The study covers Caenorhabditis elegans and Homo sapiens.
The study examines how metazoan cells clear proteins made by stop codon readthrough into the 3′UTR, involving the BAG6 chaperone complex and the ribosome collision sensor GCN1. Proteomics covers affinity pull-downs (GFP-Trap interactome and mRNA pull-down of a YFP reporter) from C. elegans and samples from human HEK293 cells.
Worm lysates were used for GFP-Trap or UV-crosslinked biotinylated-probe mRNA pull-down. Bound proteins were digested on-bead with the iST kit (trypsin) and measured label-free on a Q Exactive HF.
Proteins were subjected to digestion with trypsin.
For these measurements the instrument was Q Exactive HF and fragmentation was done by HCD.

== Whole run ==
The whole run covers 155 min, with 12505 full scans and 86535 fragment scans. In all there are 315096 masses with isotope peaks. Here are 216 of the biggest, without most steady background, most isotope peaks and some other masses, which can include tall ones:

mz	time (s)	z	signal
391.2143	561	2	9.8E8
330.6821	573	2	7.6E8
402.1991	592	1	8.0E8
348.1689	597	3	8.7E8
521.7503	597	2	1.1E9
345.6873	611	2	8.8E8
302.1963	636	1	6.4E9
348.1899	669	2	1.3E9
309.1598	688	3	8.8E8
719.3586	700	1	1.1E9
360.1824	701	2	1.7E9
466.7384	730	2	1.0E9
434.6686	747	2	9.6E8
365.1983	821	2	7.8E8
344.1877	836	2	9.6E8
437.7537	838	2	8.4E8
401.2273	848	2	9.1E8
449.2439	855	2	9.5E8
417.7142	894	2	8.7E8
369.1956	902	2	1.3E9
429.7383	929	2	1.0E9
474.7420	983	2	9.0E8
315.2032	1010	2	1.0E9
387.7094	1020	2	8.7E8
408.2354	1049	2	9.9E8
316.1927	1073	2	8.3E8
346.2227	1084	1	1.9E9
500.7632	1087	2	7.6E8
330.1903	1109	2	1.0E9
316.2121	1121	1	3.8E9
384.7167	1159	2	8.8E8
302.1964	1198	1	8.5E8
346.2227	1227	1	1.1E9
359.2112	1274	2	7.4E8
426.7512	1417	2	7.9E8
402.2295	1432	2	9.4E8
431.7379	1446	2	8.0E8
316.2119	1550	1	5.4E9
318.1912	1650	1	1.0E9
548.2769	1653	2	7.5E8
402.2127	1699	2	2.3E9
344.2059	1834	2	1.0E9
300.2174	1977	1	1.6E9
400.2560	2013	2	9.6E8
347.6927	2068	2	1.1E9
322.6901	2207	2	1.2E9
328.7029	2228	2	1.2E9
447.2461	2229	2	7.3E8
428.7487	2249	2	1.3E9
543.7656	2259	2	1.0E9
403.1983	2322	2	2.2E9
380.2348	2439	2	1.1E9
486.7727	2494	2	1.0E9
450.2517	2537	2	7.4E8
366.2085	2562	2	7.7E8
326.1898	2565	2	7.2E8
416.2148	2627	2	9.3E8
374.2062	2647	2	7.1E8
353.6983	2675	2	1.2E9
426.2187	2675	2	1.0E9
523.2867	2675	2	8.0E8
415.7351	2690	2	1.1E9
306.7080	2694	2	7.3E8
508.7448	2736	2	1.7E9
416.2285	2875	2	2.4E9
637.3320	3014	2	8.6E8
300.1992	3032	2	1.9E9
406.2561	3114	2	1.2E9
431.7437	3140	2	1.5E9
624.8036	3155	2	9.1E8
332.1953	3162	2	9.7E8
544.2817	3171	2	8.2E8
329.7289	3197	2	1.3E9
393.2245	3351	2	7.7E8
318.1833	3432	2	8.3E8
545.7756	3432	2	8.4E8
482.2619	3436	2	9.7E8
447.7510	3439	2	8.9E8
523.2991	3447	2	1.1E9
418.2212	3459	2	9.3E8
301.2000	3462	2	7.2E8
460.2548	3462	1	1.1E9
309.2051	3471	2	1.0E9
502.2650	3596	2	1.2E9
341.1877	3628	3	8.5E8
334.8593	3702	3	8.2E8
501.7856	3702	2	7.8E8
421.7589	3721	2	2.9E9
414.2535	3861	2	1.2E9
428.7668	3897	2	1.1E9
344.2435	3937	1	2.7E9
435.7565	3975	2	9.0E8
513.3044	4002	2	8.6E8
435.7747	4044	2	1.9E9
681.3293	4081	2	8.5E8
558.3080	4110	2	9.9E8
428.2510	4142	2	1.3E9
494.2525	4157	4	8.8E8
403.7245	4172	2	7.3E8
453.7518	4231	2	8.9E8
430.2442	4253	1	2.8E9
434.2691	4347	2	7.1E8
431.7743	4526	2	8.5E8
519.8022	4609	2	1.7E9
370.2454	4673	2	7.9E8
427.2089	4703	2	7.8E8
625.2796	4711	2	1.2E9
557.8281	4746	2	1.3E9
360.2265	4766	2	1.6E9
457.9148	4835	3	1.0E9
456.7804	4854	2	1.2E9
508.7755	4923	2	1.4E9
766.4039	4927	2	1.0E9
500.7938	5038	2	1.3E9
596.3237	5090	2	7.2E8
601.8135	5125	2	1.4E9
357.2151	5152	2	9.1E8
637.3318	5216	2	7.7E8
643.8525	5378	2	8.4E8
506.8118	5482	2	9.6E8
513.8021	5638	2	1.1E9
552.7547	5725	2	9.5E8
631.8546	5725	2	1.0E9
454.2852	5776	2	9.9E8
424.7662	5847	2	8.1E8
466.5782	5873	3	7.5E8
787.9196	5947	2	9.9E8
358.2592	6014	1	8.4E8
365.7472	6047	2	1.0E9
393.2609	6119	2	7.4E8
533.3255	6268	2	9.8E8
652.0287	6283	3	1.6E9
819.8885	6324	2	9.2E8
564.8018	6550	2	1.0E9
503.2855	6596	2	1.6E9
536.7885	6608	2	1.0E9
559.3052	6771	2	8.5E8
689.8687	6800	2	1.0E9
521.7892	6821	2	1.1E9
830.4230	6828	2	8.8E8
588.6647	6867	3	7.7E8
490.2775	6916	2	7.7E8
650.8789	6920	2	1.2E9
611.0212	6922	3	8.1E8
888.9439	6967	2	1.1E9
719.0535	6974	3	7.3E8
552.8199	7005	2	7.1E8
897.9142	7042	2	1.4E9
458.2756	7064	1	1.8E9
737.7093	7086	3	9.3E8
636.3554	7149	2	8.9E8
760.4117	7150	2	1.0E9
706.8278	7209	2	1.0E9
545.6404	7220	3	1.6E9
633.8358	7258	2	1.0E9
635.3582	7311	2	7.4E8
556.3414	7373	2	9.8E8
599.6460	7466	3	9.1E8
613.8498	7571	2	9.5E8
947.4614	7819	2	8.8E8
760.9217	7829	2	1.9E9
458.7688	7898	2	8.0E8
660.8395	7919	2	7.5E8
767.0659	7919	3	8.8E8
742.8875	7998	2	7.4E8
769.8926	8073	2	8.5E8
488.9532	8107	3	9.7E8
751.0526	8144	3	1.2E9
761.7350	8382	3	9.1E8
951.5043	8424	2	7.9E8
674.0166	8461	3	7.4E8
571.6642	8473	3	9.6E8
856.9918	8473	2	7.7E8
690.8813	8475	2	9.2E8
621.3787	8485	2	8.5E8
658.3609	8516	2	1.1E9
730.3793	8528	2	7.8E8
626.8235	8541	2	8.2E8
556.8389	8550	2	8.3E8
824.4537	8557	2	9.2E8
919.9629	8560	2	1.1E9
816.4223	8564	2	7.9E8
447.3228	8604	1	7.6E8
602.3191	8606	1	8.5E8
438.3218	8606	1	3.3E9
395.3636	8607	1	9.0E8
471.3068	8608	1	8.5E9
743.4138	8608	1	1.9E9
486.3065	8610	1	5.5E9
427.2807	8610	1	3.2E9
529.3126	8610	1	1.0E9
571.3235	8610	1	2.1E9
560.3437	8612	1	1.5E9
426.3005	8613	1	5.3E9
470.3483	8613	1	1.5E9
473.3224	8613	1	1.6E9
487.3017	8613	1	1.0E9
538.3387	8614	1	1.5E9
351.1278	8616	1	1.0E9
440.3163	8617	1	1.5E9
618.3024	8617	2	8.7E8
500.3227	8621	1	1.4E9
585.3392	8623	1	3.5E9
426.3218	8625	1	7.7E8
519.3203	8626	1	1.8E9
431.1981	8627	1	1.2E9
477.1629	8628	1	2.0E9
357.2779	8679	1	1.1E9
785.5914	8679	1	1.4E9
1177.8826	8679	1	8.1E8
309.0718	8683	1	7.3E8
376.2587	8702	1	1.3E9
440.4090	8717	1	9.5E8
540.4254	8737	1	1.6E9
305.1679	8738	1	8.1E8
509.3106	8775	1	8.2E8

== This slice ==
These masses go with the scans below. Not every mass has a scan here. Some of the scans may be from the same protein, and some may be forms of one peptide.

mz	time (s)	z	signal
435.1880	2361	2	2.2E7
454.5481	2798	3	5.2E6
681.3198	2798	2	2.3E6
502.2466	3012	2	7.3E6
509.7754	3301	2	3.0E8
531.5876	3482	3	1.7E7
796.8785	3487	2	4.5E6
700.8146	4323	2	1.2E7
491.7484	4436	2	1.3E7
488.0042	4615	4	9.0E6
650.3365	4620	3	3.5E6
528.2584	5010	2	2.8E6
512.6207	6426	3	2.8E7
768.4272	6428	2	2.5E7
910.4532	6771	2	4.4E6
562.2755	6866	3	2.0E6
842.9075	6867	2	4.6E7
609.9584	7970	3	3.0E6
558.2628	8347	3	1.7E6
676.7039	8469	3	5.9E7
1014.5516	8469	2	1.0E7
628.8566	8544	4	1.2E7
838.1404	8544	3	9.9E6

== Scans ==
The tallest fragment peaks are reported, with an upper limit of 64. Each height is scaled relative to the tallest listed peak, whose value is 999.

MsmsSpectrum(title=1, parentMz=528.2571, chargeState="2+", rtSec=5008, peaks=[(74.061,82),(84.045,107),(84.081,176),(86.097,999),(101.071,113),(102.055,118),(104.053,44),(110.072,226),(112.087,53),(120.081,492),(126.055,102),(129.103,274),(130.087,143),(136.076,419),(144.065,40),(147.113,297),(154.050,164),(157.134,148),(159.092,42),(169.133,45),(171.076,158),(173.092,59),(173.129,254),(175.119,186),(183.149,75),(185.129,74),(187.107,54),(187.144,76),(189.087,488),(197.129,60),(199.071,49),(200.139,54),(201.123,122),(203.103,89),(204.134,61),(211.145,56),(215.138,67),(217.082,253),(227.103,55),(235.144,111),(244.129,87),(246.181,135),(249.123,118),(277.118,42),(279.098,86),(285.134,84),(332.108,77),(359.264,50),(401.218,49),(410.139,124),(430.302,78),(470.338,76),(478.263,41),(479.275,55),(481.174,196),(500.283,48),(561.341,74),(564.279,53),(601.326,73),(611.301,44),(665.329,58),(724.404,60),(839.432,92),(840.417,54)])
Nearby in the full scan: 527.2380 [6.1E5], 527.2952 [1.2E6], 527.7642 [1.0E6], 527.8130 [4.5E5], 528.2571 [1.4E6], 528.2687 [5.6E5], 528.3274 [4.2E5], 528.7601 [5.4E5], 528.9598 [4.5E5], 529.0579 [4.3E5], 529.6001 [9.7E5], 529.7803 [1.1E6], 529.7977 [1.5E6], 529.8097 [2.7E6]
Interpreted peaks: 147.113 y1+ +K | 246.181 y2+ +V | 359.264 y3+ +I | 430.302 y4+ +A | 561.341 y5+ +M | 724.404 y6+ +Y | 839.432 y7+ +D | 217.082 b2+ +SE | 332.108 b3+ +D | 129.103 y1-H2O+ | 130.087 y1-NH3+ | 199.071 b2-H2O+ | 189.087 a2+ | 410.139 internal DYM | 481.174 internal DYMA | 84.045 immonium E-H2O | 84.081 immonium K-NH3 | 86.097 immonium L/I | 102.055 immonium E | 104.053 immonium M | 136.076 immonium Y
Best hit: SEDYMAIVK
Assignment confidence: 99%

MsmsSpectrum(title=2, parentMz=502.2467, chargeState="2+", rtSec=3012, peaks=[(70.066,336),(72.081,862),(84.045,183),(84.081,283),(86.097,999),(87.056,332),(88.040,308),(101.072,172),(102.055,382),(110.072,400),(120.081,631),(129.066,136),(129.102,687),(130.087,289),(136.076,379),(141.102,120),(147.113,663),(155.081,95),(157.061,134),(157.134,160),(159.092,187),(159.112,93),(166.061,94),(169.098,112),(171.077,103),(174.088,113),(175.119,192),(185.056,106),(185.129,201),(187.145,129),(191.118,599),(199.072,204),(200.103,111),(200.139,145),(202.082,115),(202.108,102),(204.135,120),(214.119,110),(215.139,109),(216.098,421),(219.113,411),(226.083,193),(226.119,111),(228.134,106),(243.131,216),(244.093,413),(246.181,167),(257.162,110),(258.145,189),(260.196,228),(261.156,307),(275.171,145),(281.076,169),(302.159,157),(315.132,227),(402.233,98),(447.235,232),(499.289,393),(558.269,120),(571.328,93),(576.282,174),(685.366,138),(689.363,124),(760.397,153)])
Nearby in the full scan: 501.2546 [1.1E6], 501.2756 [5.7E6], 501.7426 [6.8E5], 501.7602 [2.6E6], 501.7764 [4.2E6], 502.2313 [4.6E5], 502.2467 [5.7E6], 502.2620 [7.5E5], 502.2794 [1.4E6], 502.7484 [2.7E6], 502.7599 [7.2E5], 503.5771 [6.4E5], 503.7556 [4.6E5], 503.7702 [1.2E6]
Interpreted peaks: 147.113 y1+ +K | 261.156 y2+ +N | 447.235 y3+ +W | 576.282 y4+ +E | 689.363 y5+ +I | 760.397 y6+ +A | 244.093 b2+ +NE | 315.132 b3+ +A | 129.102 y1-H2O+ | 130.087 y1-NH3+ | 558.269 y4-H2O+ | 226.083 b2-H2O+ | 87.056 a1+ | 216.098 a2+ | 84.045 immonium E-H2O | 84.081 immonium K-NH3 | 86.097 immonium L/I | 102.055 immonium E | 159.092 immonium W
Best hit: NEAIEWNK
Assignment confidence: 99%

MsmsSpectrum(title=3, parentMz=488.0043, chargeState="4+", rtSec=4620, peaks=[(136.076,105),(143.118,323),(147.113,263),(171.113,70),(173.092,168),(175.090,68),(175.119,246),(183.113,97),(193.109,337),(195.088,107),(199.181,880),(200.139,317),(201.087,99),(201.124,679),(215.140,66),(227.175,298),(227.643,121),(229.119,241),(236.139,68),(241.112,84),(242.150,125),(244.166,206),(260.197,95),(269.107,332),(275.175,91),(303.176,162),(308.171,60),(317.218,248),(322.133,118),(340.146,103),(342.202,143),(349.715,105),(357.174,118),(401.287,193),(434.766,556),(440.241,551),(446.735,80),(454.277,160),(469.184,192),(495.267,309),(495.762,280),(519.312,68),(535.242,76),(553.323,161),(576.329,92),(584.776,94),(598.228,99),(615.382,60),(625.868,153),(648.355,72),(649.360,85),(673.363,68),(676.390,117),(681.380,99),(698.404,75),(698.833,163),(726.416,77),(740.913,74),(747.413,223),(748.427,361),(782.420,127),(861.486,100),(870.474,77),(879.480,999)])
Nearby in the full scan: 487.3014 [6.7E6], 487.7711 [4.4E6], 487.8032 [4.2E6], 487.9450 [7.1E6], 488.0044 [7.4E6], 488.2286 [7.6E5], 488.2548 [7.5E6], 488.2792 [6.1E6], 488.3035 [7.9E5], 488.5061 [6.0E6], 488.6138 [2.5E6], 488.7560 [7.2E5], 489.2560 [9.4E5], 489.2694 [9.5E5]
Interpreted peaks: 147.113 y1+ +K | 260.197 y2+ +L | 317.218 y3+ +G | 454.277 y4+ +H | 227.643 y4++ | 576.329 y10++ | 625.868 y11++ +V | 676.390 y12++ +T | 740.913 y13++ +E | 269.107 b2+ +HM | 340.146 b3+ +A | 469.184 b4+ +E | 598.228 b5+ +E | 535.242 b9++ | 584.776 b10++ +V | 698.833 b12++ +VE | 322.133 b3-H2O+ | 241.112 a2+ | 308.171 internal HGL
Best hit: HMAEETVDRVVEVHGLK
Assignment confidence: 99%

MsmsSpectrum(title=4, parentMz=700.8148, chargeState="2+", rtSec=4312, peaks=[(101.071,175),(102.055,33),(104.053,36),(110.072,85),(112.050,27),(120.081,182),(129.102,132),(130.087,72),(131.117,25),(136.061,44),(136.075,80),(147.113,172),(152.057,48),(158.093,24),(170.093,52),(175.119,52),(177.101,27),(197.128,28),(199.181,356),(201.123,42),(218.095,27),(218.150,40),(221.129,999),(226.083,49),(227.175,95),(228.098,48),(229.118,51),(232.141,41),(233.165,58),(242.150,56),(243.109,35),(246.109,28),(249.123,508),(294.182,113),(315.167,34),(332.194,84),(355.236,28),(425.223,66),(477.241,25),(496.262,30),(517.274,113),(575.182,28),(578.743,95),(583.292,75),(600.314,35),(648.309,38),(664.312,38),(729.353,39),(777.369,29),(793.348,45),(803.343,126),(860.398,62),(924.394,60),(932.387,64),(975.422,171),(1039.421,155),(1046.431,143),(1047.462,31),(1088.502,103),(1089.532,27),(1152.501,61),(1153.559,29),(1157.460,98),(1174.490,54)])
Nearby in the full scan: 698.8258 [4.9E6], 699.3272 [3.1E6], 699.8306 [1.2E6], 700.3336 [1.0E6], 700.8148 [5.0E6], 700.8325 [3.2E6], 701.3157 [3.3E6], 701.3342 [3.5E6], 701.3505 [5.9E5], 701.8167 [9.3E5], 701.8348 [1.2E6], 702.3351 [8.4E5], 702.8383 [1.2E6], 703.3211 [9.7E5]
Interpreted peaks: 147.113 y1+ +K | 218.150 y2+ +A | 332.194 y3+ +N | 517.274 y5+ +GQ | 664.312 y6+ +M[+15.9949] | 793.348 y7+ +E | 924.394 y8+ +M | 1039.421 y9+ +D | 1152.501 y10+ +I | 249.123 b2+ +TF | 129.102 y1-H2O+ | 130.087 y1-NH3+ | 201.123 y2-NH3+ | 315.167 y3-NH3+ | 600.314 y6-CH4SO+ | 729.353 y7-CH4SO+ | 860.398 y8-CH4SO+ | 975.422 y9-CH4SO+ | 1088.502 y10-CH4SO+ | 221.129 a2+ | 229.118 internal ID | 243.109 internal QN | 101.071 immonium Q | 102.055 immonium E | 104.053 immonium M | 120.081 immonium F
Best hit: TFIDMEM[+15.9949]GQNAK
Assignment confidence: 90%
Other candidates: TFIDM[+15.9949]EMGQNAK [10%]
Too few site-determining ions to place the modification firmly.

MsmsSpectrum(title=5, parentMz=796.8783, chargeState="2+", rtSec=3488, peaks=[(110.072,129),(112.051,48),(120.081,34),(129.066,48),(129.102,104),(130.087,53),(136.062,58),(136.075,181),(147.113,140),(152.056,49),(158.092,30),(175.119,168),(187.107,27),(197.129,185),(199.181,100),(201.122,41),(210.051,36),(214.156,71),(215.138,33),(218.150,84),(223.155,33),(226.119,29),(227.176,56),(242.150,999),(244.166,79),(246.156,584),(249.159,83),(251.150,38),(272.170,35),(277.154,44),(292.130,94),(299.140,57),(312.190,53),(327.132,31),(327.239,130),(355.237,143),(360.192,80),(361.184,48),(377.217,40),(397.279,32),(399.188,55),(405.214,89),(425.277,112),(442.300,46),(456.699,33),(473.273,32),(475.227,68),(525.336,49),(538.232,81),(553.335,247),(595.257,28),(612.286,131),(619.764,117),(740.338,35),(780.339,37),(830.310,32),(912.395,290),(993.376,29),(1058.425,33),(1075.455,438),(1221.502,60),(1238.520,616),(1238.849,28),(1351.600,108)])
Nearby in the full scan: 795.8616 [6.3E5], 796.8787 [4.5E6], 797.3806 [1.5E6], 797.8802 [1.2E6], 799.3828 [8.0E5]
Interpreted peaks: 175.119 y1+ +R | 246.156 y2+ +A | 361.184 y3+ +D | 475.227 y4+ +N | 612.286 y5+ +H | 740.338 y6+ +Q | 399.188 y7++ +G | 912.395 y8+ +D | 456.699 y8++ | 1075.455 y9+ +Y | 538.232 y9++ | 1238.520 y10+ +Y | 619.764 y10++ | 1351.600 y11+ +I | 129.066 b2+ +GA | 242.150 b3+ +L | 355.237 b4+ +I | 158.092 y1-NH3+ | 595.257 y5-NH3+ | 780.339 y7-NH3+ | 1058.425 y9-NH3+ | 1221.502 y10-NH3+ | 214.156 a3+ | 327.239 a4+ | 199.181 internal LI-CO | 227.176 internal LI | 249.159 internal IY-CO | 277.154 internal IY | 299.140 internal YY-CO | 327.132 internal YY | 110.072 immonium H | 136.075 immonium Y
Best hit: GALIYYDGQHNDAR
Assignment confidence: 99%

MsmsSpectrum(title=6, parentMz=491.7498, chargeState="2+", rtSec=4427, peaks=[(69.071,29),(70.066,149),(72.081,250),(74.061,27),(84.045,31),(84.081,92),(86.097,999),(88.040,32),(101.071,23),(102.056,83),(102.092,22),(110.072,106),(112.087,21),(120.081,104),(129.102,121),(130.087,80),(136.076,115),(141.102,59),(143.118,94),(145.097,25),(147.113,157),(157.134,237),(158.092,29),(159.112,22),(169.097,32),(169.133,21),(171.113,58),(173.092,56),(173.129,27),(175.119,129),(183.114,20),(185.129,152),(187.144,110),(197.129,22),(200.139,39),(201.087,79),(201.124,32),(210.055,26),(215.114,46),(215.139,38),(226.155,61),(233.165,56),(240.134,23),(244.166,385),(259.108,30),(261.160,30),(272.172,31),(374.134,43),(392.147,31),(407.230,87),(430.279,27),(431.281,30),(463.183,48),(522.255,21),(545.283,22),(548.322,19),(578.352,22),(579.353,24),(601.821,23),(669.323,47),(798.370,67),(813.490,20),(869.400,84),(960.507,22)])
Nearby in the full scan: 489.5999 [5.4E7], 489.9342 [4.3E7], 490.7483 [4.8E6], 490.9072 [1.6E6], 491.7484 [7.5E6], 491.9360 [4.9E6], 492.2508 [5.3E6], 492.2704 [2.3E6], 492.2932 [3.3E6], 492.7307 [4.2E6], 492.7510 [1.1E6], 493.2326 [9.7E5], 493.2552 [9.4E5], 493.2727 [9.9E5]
Interpreted peaks: 147.113 y1+ +K | 244.166 y2+ +P | 407.230 y3+ +Y | 522.255 y4+ +D | 669.323 y5+ +F | 798.370 y6+ +E | 869.400 y7+ +A | 185.129 b2+ +IA | 129.102 y1-H2O+ | 130.087 y1-NH3+ | 226.155 y2-H2O+ | 157.134 a2+ | 173.092 internal AE-CO | 201.087 internal AE | 374.134 internal EFD-H2O | 392.147 internal EFD | 463.183 internal AEFD | 70.066 immonium P | 84.045 immonium E-H2O | 84.081 immonium K-NH3 | 86.097 immonium L/I | 88.040 immonium D | 102.056 immonium E | 120.081 immonium F | 136.076 immonium Y
Best hit: IAEFDYPK
Assignment confidence: 99%

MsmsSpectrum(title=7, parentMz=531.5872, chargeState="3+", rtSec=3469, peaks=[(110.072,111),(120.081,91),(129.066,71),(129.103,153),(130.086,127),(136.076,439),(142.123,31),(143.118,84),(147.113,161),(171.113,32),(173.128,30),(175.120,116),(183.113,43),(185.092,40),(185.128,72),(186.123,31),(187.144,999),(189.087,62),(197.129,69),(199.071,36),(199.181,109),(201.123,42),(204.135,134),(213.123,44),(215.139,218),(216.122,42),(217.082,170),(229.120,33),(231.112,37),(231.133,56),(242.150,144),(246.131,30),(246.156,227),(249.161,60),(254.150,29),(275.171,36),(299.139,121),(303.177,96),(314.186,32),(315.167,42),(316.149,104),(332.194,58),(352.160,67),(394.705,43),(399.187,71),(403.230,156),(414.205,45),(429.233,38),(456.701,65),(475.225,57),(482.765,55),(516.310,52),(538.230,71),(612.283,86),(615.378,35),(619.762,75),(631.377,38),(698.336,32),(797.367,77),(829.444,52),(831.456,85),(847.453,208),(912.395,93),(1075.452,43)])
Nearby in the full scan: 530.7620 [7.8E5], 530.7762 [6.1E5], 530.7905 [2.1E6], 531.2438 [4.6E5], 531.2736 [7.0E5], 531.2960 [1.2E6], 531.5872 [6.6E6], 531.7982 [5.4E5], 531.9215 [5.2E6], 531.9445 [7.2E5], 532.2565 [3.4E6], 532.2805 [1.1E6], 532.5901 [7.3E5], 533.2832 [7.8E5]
The same neutral mass as scan 5, at another charge and at about the same time. The peaks in common include that scan's y4+, y5+, y7++, y8+, y8++, y9+, y9++ and y10++.
Interpreted peaks: 175.120 y1+ +R | 246.156 y2+ +A | 475.225 y4+ +ND | 612.283 y5+ +H | 797.367 y7+ +GQ | 399.187 y7++ | 912.395 y8+ +D | 456.701 y8++ | 1075.452 y9+ +Y | 538.230 y9++ | 619.762 y10++ +Y | 129.066 b2+ +GA | 242.150 b3+ +L | 110.072 immonium H | 136.076 immonium Y
Best hit: GALIYYDGQHNDAR
Assignment confidence: 99%

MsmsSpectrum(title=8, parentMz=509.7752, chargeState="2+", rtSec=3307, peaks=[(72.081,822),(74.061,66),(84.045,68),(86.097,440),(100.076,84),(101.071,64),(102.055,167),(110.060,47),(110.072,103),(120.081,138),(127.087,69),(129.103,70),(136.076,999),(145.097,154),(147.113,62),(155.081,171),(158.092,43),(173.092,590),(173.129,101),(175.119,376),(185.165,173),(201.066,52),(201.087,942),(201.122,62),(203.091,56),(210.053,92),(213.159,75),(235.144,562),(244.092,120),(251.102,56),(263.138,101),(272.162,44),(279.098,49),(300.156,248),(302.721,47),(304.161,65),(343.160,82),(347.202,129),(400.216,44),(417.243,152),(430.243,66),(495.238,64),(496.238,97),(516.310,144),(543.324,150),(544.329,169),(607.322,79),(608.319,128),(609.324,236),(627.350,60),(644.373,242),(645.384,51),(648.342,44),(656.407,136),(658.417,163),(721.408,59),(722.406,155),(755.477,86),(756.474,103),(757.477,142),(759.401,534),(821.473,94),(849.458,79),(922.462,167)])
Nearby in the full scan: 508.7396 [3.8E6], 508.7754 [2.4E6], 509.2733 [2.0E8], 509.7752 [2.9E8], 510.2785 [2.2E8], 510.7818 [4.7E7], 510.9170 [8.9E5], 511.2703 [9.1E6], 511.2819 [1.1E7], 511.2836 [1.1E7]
Interpreted peaks: 175.119 y1+ +R | 304.161 y2+ +E | 417.243 y3+ +I | 644.373 y5+ +AR | 757.477 y6+ +L | 158.092 y1-NH3+ | 400.216 y3-NH3+ | 627.350 y5-NH3+ | 74.061 a1+ | 84.045 immonium E-H2O | 86.097 immonium L/I | 102.055 immonium E
Best hit: TC[+57.0215]LARIER
Assignment confidence: 65%

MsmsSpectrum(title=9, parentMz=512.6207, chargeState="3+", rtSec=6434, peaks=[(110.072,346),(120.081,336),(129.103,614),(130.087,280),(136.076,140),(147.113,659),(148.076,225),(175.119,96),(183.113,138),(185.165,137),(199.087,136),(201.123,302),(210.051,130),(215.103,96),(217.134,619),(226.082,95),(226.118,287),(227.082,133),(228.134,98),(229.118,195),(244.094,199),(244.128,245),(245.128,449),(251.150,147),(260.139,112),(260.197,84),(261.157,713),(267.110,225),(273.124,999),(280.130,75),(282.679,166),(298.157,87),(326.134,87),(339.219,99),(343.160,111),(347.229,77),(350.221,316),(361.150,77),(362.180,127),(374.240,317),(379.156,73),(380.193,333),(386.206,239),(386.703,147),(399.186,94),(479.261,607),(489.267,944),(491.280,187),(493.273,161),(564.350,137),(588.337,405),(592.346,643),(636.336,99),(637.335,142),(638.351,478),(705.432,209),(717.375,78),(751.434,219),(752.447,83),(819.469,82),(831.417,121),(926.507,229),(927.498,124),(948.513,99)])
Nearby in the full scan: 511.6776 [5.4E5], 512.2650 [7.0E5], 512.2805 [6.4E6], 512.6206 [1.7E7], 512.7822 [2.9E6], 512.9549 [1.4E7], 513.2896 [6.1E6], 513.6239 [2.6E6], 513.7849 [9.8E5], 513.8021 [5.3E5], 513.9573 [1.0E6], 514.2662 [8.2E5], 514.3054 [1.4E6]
Interpreted peaks: 147.113 y1+ +K | 261.157 y2+ +N | 374.240 y3+ +L | 489.267 y4+ +D | 588.337 y5+ +V | 717.375 y6+ +E | 831.417 y7+ +N | 350.221 b3+ +VLH | 479.261 b4+ +E | 592.346 b5+ +L | 705.432 b6+ +L | 819.469 b7+ +N | 948.513 b8+ +E | 638.351 b11++ +VDL | 129.103 y1-H2O+ | 130.087 y1-NH3+ | 244.128 y2-NH3+ | 926.507 y8-H2O+ | 185.165 a2+ | 564.350 a5+ | 201.123 internal EV-CO | 215.103 internal VD | 226.082 internal NE-H2O | 228.134 internal LN | 229.118 internal EV | 244.094 internal NE | 251.150 internal LH | 267.110 internal HE | 343.160 internal NEV | 362.180 internal LHE-H2O | 380.193 internal LHE | 110.072 immonium H
Best hit: VLHELLNEVDLNK
Assignment confidence: 99%

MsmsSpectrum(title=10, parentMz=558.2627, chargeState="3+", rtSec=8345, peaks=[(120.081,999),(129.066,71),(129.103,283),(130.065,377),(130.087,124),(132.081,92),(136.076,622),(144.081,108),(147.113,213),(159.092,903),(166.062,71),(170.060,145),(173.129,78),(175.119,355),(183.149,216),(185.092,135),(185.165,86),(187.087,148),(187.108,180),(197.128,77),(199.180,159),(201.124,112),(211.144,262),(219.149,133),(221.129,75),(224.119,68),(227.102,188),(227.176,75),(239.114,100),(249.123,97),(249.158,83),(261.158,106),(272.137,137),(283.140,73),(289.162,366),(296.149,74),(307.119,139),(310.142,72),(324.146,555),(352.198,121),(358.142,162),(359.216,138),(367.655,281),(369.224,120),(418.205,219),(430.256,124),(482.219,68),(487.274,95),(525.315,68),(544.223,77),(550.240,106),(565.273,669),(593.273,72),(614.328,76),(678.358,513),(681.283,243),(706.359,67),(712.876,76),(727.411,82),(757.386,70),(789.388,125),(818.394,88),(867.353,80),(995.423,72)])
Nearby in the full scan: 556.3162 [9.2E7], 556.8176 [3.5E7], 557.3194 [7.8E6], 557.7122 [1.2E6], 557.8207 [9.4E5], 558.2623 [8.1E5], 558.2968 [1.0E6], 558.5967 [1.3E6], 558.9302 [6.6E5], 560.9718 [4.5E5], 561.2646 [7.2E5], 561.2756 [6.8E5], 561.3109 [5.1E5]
Interpreted peaks: 175.119 y1+ +R | 289.162 y2+ +N | 418.205 y3+ +E | 565.273 y4+ +F | 283.140 y4++ | 678.358 y5+ +I | 324.146 b2+ +WH | 550.240 b4+ +PE | 681.283 b5+ +M | 995.423 b7+ +WQ | 272.137 y2-NH3+ | 789.388 y6-NH3+ | 296.149 a2+ | 227.102 internal PE | 261.158 internal IF | 358.142 internal PEM | 544.223 internal PEMW | 120.081 immonium F | 159.092 immonium W
Best hit: WHPEMWQIFENR
Assignment confidence: 99%

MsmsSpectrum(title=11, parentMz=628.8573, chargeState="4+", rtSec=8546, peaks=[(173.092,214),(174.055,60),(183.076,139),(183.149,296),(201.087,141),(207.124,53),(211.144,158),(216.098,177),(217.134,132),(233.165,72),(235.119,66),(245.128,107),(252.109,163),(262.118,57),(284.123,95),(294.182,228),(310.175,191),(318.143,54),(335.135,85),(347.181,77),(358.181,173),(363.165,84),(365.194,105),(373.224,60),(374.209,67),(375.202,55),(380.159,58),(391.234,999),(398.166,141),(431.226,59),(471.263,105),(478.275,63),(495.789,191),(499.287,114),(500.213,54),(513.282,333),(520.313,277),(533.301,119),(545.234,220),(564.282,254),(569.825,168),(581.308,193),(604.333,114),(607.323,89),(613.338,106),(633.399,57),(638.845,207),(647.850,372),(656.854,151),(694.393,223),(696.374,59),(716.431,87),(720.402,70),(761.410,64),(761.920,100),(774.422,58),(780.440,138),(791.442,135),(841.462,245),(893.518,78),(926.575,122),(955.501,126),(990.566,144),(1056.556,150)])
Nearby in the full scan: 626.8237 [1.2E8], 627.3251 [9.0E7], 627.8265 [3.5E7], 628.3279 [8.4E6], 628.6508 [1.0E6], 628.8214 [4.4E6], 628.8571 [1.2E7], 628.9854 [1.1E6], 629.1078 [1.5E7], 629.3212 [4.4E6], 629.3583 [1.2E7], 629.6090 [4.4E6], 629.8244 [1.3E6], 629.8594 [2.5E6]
Interpreted peaks: 310.175 y2+ +YK | 520.313 y4+ +PI | 633.399 y5+ +L | 780.440 y6+ +M[+15.9949] | 893.518 y7+ +I | 990.566 y8+ +P | 495.789 y8++ | 252.109 b2+ +HN | 365.194 b3+ +L | 478.275 b4+ +L | 607.323 b5+ +E | 720.402 b6+ +I | 791.442 b7+ +A | 513.282 b9++ +PH | 569.825 b10++ +L | 613.338 b11++ +S | 656.854 b12++ +S | 761.920 b14++ +PL | 716.431 y6-CH4SO+ | 926.575 y8-CH4SO+ | 347.181 b3-H2O+ | 774.422 b7-NH3+ | 604.333 b11-H2O++ | 647.850 b12-H2O++ | 696.374 b13-H2O++ | 358.181 internal PIM[+15.9949] | 374.209 internal IM[+15.9949]L | 471.263 internal LPIM[+15.9949]
Best hit: HNLLEIAPHLSSPLPIM[+15.9949]LPIYK
Assignment confidence: 99%

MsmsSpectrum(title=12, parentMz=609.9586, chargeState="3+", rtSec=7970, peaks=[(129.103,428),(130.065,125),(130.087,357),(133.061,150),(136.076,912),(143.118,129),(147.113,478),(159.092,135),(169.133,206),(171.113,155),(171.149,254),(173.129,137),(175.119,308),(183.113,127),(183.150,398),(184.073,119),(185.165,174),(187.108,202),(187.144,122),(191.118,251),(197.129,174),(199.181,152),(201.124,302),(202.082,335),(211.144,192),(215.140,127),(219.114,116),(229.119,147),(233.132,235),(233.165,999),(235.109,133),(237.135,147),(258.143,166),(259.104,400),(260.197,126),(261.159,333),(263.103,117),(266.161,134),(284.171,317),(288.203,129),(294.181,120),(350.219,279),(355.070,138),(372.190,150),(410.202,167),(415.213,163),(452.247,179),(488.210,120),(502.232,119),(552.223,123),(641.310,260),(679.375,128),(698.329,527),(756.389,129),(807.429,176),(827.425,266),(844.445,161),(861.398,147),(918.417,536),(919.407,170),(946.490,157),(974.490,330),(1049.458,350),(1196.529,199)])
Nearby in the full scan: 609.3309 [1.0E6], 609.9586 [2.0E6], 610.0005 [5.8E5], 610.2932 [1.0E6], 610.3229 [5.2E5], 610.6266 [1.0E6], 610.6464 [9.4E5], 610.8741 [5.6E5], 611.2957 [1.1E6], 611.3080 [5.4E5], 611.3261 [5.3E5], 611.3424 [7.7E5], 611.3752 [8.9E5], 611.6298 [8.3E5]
Interpreted peaks: 147.113 y1+ +K | 284.171 y2+ +H | 415.213 y3+ +M | 641.310 y5+ +PE | 698.329 y6+ +G | 861.398 y7+ +Y | 918.417 y8+ +G | 1049.458 y9+ +M | 1196.529 y10+ +F | 261.159 b2+ +FL | 129.103 y1-H2O+ | 130.087 y1-NH3+ | 266.161 y2-H2O+ | 502.232 b5-NH3+ | 233.165 a2+ | 258.143 internal SGL | 259.104 internal NSG | 372.190 internal LNSG | 136.076 immonium Y
Best hit: FLNSGLFMGYGPEMHK
Assignment confidence: 99%

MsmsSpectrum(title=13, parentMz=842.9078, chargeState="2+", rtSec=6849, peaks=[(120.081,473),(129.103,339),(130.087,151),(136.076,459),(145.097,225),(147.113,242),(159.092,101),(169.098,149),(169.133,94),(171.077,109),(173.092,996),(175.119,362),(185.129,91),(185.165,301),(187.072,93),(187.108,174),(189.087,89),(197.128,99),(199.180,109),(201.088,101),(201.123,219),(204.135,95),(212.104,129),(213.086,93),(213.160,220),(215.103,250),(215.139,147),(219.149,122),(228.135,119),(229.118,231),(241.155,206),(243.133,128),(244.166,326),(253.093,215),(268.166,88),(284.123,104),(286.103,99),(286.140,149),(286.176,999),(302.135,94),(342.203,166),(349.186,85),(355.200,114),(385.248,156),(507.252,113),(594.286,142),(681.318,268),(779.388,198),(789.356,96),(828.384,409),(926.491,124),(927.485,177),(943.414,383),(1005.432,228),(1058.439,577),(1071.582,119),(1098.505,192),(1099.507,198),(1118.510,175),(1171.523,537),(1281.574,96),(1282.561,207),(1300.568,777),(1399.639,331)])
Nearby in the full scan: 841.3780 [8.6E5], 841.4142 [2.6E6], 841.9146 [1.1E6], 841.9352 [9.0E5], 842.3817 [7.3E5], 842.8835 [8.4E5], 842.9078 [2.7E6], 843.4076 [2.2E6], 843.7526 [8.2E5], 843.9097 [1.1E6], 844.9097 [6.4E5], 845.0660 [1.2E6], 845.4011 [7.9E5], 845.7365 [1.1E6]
Interpreted peaks: 175.119 y1+ +R | 349.186 y3+ +SS | 507.252 y5+ +GT | 594.286 y6+ +S | 681.318 y7+ +S | 828.384 y8+ +F | 943.414 y9+ +D | 1058.439 y10+ +D | 1171.523 y11+ +L | 1300.568 y12+ +E | 1399.639 y13+ +V | 173.092 b2+ +TA | 286.176 b3+ +L | 385.248 b4+ +V | 1282.561 y12-H2O+ | 268.166 b3-H2O+ | 145.097 a2+ | 171.077 internal TS-H2O | 185.129 internal AL | 185.165 internal LV-CO | 189.087 internal TS | 201.123 internal VE-CO | 213.160 internal LV | 215.139 internal EL-CO | 229.118 internal VE | 243.133 internal EL | 342.203 internal LVE | 120.081 immonium F
Best hit: TALVELDDFSSGTSSR
Assignment confidence: 99%

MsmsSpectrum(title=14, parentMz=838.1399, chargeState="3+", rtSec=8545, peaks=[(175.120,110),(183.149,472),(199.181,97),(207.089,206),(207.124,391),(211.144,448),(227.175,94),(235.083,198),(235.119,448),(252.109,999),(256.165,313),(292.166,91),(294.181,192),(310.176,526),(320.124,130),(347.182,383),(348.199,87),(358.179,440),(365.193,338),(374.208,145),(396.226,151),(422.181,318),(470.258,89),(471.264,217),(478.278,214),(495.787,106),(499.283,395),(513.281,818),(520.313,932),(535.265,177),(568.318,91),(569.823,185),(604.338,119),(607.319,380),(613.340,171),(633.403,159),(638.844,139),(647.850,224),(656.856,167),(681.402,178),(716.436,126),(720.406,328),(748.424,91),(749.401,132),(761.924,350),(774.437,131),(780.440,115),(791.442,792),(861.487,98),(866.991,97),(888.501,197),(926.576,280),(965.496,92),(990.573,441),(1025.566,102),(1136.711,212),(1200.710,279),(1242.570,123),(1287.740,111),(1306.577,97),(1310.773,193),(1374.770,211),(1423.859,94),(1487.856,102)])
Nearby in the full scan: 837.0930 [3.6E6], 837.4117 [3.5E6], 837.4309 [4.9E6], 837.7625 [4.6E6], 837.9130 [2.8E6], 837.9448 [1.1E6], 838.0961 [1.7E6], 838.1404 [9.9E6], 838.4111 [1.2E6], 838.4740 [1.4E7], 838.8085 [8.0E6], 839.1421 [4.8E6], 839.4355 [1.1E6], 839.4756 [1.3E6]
Same neutral mass as scan 11, at another charge and at about the same time. The peaks in common include scan 11's b12++, b14++, y2+, y4+, y5+, y6+, y8+ and y8++.
Interpreted peaks: 310.176 y2+ +YK | 520.313 y4+ +PI | 633.403 y5+ +L | 780.440 y6+ +M[+15.9949] | 990.573 y8+ +PI | 495.787 y8++ | 1200.710 y10+ +PL | 1287.740 y11+ +S | 1374.770 y12+ +S | 1487.856 y13+ +L | 861.487 y15++ +PH | 252.109 b2+ +HN | 365.193 b3+ +L | 478.278 b4+ +L | 607.319 b5+ +E | 720.406 b6+ +I | 791.442 b7+ +A | 396.226 b7++ | 888.501 b8+ +P | 513.281 b9++ +H | 569.823 b10++ +L | 613.340 b11++ +S | 656.856 b12++ +S | 761.924 b14++ +PL | 866.991 b16++ +PI | 292.166 y2-H2O+ | 716.436 y6-CH4SO+ | 926.576 y8-CH4SO+ | 1136.711 y10-CH4SO+ | 1310.773 y12-CH4SO+ | 1423.859 y13-CH4SO+ | 235.083 b2-NH3+ | 347.182 b3-H2O+ | 604.338 b11-H2O++ | 647.850 b12-H2O++ | 183.149 internal PL-CO | 199.181 internal LL-CO | 207.124 internal PH-CO | 211.144 internal PL | 227.175 internal LL | 235.119 internal PH | 358.179 internal PIM[+15.9949] | 374.208 internal PIY | 471.264 internal LPIM[+15.9949] | 568.318 internal PLPIM[+15.9949] | 681.402 internal PLPIM[+15.9949]L
Best hit: HNLLEIAPHLSSPLPIM[+15.9949]LPIYK
Assignment confidence: 99%

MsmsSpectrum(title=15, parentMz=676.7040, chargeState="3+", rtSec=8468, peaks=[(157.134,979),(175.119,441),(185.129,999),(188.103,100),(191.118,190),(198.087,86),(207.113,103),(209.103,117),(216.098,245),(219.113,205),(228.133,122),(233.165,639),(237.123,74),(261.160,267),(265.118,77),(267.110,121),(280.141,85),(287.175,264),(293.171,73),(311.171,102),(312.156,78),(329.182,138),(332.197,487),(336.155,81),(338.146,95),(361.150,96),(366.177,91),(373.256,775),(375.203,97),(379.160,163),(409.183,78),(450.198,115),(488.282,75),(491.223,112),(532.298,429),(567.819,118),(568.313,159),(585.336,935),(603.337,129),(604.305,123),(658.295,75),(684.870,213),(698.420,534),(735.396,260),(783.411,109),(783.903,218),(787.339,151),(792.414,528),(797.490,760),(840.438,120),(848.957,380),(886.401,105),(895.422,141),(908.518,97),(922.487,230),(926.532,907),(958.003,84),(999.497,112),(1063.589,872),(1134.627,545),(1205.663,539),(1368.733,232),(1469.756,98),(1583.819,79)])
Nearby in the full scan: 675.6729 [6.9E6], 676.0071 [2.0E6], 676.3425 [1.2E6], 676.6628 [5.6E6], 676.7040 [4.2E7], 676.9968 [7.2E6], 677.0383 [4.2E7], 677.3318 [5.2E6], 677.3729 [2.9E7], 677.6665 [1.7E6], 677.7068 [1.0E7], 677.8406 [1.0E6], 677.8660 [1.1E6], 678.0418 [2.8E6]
Interpreted peaks: 175.119 y1+ +R | 373.256 y3+ +VV | 488.282 y4+ +D | 585.336 y5+ +P | 293.171 y5++ | 698.420 y6+ +L | 797.490 y7+ +V | 926.532 y8+ +E | 1063.589 y9+ +H | 532.298 y9++ | 1134.627 y10+ +A | 567.819 y10++ | 1205.663 y11+ +A | 603.337 y11++ | 1368.733 y12+ +Y | 684.870 y12++ | 735.396 y13++ +T | 1583.819 y14+ +N | 792.414 y14++ | 848.957 y15++ +L | 922.487 y16++ +F | 958.003 y17++ +A | 185.129 b2+ +LA | 332.197 b3+ +F | 568.313 y5-NH3+ | 908.518 y8-H2O+ | 783.411 y14-H2O++ | 783.903 y14-NH3++ | 840.438 y15-NH3++ | 157.134 a2+ | 188.103 internal NT-CO | 191.118 internal AF-CO | 198.087 internal NT-H2O | 209.103 internal AH | 216.098 internal NT | 219.113 internal AF | 228.133 internal LN | 233.165 internal FL-CO | 237.123 internal TY-CO | 261.160 internal FL | 265.118 internal TY | 267.110 internal HE | 280.141 internal AAH | 311.171 internal LNT-H2O | 312.156 internal PDV | 329.182 internal LNT | 336.155 internal TYA | 338.146 internal AHE | 361.150 internal NTY-H2O | 366.177 internal HEV | 375.203 internal FLN | 379.160 internal NTY | 409.183 internal AAHE | 450.198 internal NTYA
Best hit: LAFLNTYAAHEVLPDVVR
Assignment confidence: 99%

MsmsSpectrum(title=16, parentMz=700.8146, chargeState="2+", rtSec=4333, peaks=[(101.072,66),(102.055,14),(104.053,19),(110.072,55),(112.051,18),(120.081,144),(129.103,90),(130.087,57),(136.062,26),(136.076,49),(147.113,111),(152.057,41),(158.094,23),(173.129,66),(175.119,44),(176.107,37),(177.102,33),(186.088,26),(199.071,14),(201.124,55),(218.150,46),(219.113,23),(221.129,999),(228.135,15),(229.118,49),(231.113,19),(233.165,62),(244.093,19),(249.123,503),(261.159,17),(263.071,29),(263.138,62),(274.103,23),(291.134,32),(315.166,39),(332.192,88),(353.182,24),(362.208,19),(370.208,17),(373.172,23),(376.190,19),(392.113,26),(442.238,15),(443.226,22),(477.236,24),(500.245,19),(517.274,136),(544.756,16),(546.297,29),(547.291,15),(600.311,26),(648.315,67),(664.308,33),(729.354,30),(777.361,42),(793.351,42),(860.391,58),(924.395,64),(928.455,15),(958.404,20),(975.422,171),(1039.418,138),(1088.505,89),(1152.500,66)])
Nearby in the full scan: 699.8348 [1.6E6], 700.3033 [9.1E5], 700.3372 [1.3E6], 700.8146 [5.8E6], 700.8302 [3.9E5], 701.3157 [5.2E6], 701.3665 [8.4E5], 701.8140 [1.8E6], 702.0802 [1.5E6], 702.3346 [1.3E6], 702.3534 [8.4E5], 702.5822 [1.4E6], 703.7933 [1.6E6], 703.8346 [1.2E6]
Same precursor as scan 4 and at about the same time. A modification may sit on another residue here, which would move the fragments between the two sites. Shared peaks include that scan's b2+, y1+, y2+, y3+, y5+, y8+, y9+ and y10+.
Interpreted peaks: 147.113 y1+ +K | 218.150 y2+ +A | 332.192 y3+ +N | 517.274 y5+ +GQ | 648.315 y6+ +M | 777.361 y7+ +E | 924.395 y8+ +M[+15.9949] | 1039.418 y9+ +D | 1152.500 y10+ +I | 249.123 b2+ +TF | 362.208 b3+ +I | 477.236 b4+ +D | 129.103 y1-H2O+ | 130.087 y1-NH3+ | 201.124 y2-NH3+ | 315.166 y3-NH3+ | 442.238 y4-H2O+ | 443.226 y4-NH3+ | 500.245 y5-NH3+ | 860.391 y8-CH4SO+ | 975.422 y9-CH4SO+ | 1088.505 y10-CH4SO+ | 231.113 b2-H2O+ | 221.129 a2+ | 158.094 internal GQ-CO | 186.088 internal GQ | 229.118 internal ID | 233.165 internal FI-CO | 261.159 internal FI | 263.071 internal DM[+15.9949] | 376.190 internal FID | 392.113 internal DM[+15.9949]E | 101.072 immonium Q | 102.055 immonium E | 104.053 immonium M | 120.081 immonium F
Best hit: TFIDM[+15.9949]EMGQNAK
Assignment confidence: 85%
Other candidates: TFIDMEM[+15.9949]GQNAK [15%]
Too few site-determining ions to place the modification firmly.

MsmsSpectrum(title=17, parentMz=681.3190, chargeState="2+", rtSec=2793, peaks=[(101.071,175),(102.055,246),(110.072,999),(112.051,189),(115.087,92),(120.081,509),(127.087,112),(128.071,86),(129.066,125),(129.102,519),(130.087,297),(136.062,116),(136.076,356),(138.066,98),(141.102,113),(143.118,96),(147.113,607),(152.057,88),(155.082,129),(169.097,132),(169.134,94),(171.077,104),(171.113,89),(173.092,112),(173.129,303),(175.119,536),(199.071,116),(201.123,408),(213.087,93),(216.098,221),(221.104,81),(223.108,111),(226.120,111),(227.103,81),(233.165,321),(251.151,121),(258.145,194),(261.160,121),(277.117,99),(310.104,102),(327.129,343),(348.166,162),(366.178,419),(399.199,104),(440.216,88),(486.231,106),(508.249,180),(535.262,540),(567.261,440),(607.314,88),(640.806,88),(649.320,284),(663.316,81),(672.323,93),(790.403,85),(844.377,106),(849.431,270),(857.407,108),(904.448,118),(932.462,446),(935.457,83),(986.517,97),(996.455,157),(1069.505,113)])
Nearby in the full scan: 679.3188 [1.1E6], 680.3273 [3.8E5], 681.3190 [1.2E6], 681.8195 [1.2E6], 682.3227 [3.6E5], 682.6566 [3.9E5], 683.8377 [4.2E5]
Interpreted peaks: 175.119 y1+ +R | 508.249 y4+ +GFE | 607.314 y5+ +V | 849.431 y7+ +NQ | 996.455 y8+ +M[+15.9949] | 567.261 y9++ +H | 366.178 b3+ +DIH | 932.462 y8-CH4SO+ | 535.262 y9-CH4SO++ | 348.166 b3-H2O+ | 201.123 a2+ | 649.320 precursor-CH4SO++ | 672.323 precursor-H2O++ | 399.199 internal NQVG | 101.071 immonium Q | 102.055 immonium E | 110.072 immonium H | 120.081 immonium F
Best hit: DIHM[+15.9949]NQVGFER
Assignment confidence: 99%

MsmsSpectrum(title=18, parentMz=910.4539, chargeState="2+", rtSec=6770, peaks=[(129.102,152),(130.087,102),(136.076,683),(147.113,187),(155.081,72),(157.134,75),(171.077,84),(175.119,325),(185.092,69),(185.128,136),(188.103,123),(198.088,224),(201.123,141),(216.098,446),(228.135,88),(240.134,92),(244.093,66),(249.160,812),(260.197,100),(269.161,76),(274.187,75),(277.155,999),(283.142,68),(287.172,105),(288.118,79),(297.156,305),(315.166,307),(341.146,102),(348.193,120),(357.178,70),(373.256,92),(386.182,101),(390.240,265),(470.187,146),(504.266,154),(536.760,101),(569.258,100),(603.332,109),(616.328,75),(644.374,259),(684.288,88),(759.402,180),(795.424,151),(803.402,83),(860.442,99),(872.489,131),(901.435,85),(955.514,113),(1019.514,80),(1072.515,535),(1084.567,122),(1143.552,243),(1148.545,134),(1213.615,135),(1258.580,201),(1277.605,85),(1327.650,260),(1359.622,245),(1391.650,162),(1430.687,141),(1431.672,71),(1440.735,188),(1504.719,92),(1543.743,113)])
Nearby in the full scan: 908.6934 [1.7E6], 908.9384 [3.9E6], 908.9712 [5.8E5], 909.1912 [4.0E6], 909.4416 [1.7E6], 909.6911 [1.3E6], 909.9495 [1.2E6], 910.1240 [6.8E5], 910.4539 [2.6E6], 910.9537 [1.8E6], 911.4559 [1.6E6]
Interpreted peaks: 147.113 y1+ +K | 260.197 y2+ +L | 504.266 y4+ +DE | 603.332 y5+ +V | 860.442 y7+ +QE | 1072.515 y9+ +PD | 536.760 y9++ | 1143.552 y10+ +A | 1258.580 y11+ +D | 1359.622 y12+ +T | 1543.743 y14+ +LA | 277.155 b2+ +IY | 390.240 b3+ +L | 1431.672 b13+ | 129.102 y1-H2O+ | 130.087 y1-NH3+ | 249.160 a2+ | 901.435 precursor-H2O++ | 157.134 internal LA-CO | 185.128 internal LA | 216.098 internal DQ-CO | 244.093 internal DQ | 288.118 internal ATD | 341.146 internal PDQ | 348.193 internal YLA | 357.178 internal QEV | 470.187 internal PDQE | 569.258 internal PDQEV | 684.288 internal PDQEVD | 136.076 immonium Y
Best hit: IYLATDAPDQEVDELK
Assignment confidence: 99%

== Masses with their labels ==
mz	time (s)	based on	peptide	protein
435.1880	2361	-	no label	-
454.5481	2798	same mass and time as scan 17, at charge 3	DIHM[+15.9949]NQVGFER	let-268
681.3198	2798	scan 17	DIHM[+15.9949]NQVGFER	let-268
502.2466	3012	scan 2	NEAIEWNK	let-268
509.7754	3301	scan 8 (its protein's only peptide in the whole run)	TC[+57.0215]LARIER (uncertain)	T19C3.6, if the peptide is right (rests on one peptide)
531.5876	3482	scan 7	GALIYYDGQHNDAR	gpdh-3
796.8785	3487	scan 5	GALIYYDGQHNDAR	gpdh-3
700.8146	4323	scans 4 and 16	TFIDMEM[+15.9949]GQNAK (site uncertain)	gpdh-3
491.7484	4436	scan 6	IAEFDYPK	let-268
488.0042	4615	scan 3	HMAEETVDRVVEVHGLK	gpdh-3
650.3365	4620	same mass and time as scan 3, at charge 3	HMAEETVDRVVEVHGLK	gpdh-3
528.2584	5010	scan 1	SEDYMAIVK	let-268
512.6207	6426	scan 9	VLHELLNEVDLNK	gpdh-3
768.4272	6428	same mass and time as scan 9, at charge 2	VLHELLNEVDLNK	gpdh-3
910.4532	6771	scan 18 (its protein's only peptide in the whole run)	IYLATDAPDQEVDELK	pad-2 (rests on one peptide)
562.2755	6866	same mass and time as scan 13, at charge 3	TALVELDDFSSGTSSR	gpdh-3
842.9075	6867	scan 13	TALVELDDFSSGTSSR	gpdh-3
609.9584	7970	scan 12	FLNSGLFMGYGPEMHK	let-268
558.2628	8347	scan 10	WHPEMWQIFENR	let-268
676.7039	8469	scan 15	LAFLNTYAAHEVLPDVVR	gpdh-3
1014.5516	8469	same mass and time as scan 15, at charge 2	LAFLNTYAAHEVLPDVVR	gpdh-3
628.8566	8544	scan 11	HNLLEIAPHLSSPLPIM[+15.9949]LPIYK	gpdh-3
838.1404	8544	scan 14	HNLLEIAPHLSSPLPIM[+15.9949]LPIYK	gpdh-3

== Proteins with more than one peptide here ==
- Scans 1, 2, 6, 10, 12 and 17: 6 peptides of Multifunctional procollagen lysine hydroxylase and glycosyltransferase (let-268, Q20679). These scans cover residues 151-166, 304-311, 359-366, 430-438, 517-528 and 602-612 of its 730 residues.
- Scans 3, 4, 5, 7, 9, 11, 13, 14, 15 and 16: 7 peptides of Probable glycerol-3-phosphate dehydrogenase, mitochondrial (gpdh-3, P90795). These scans cover residues 100-115, 150-171, 219-232, 443-459, 560-577, 599-610 and 664-676 of its 722 residues.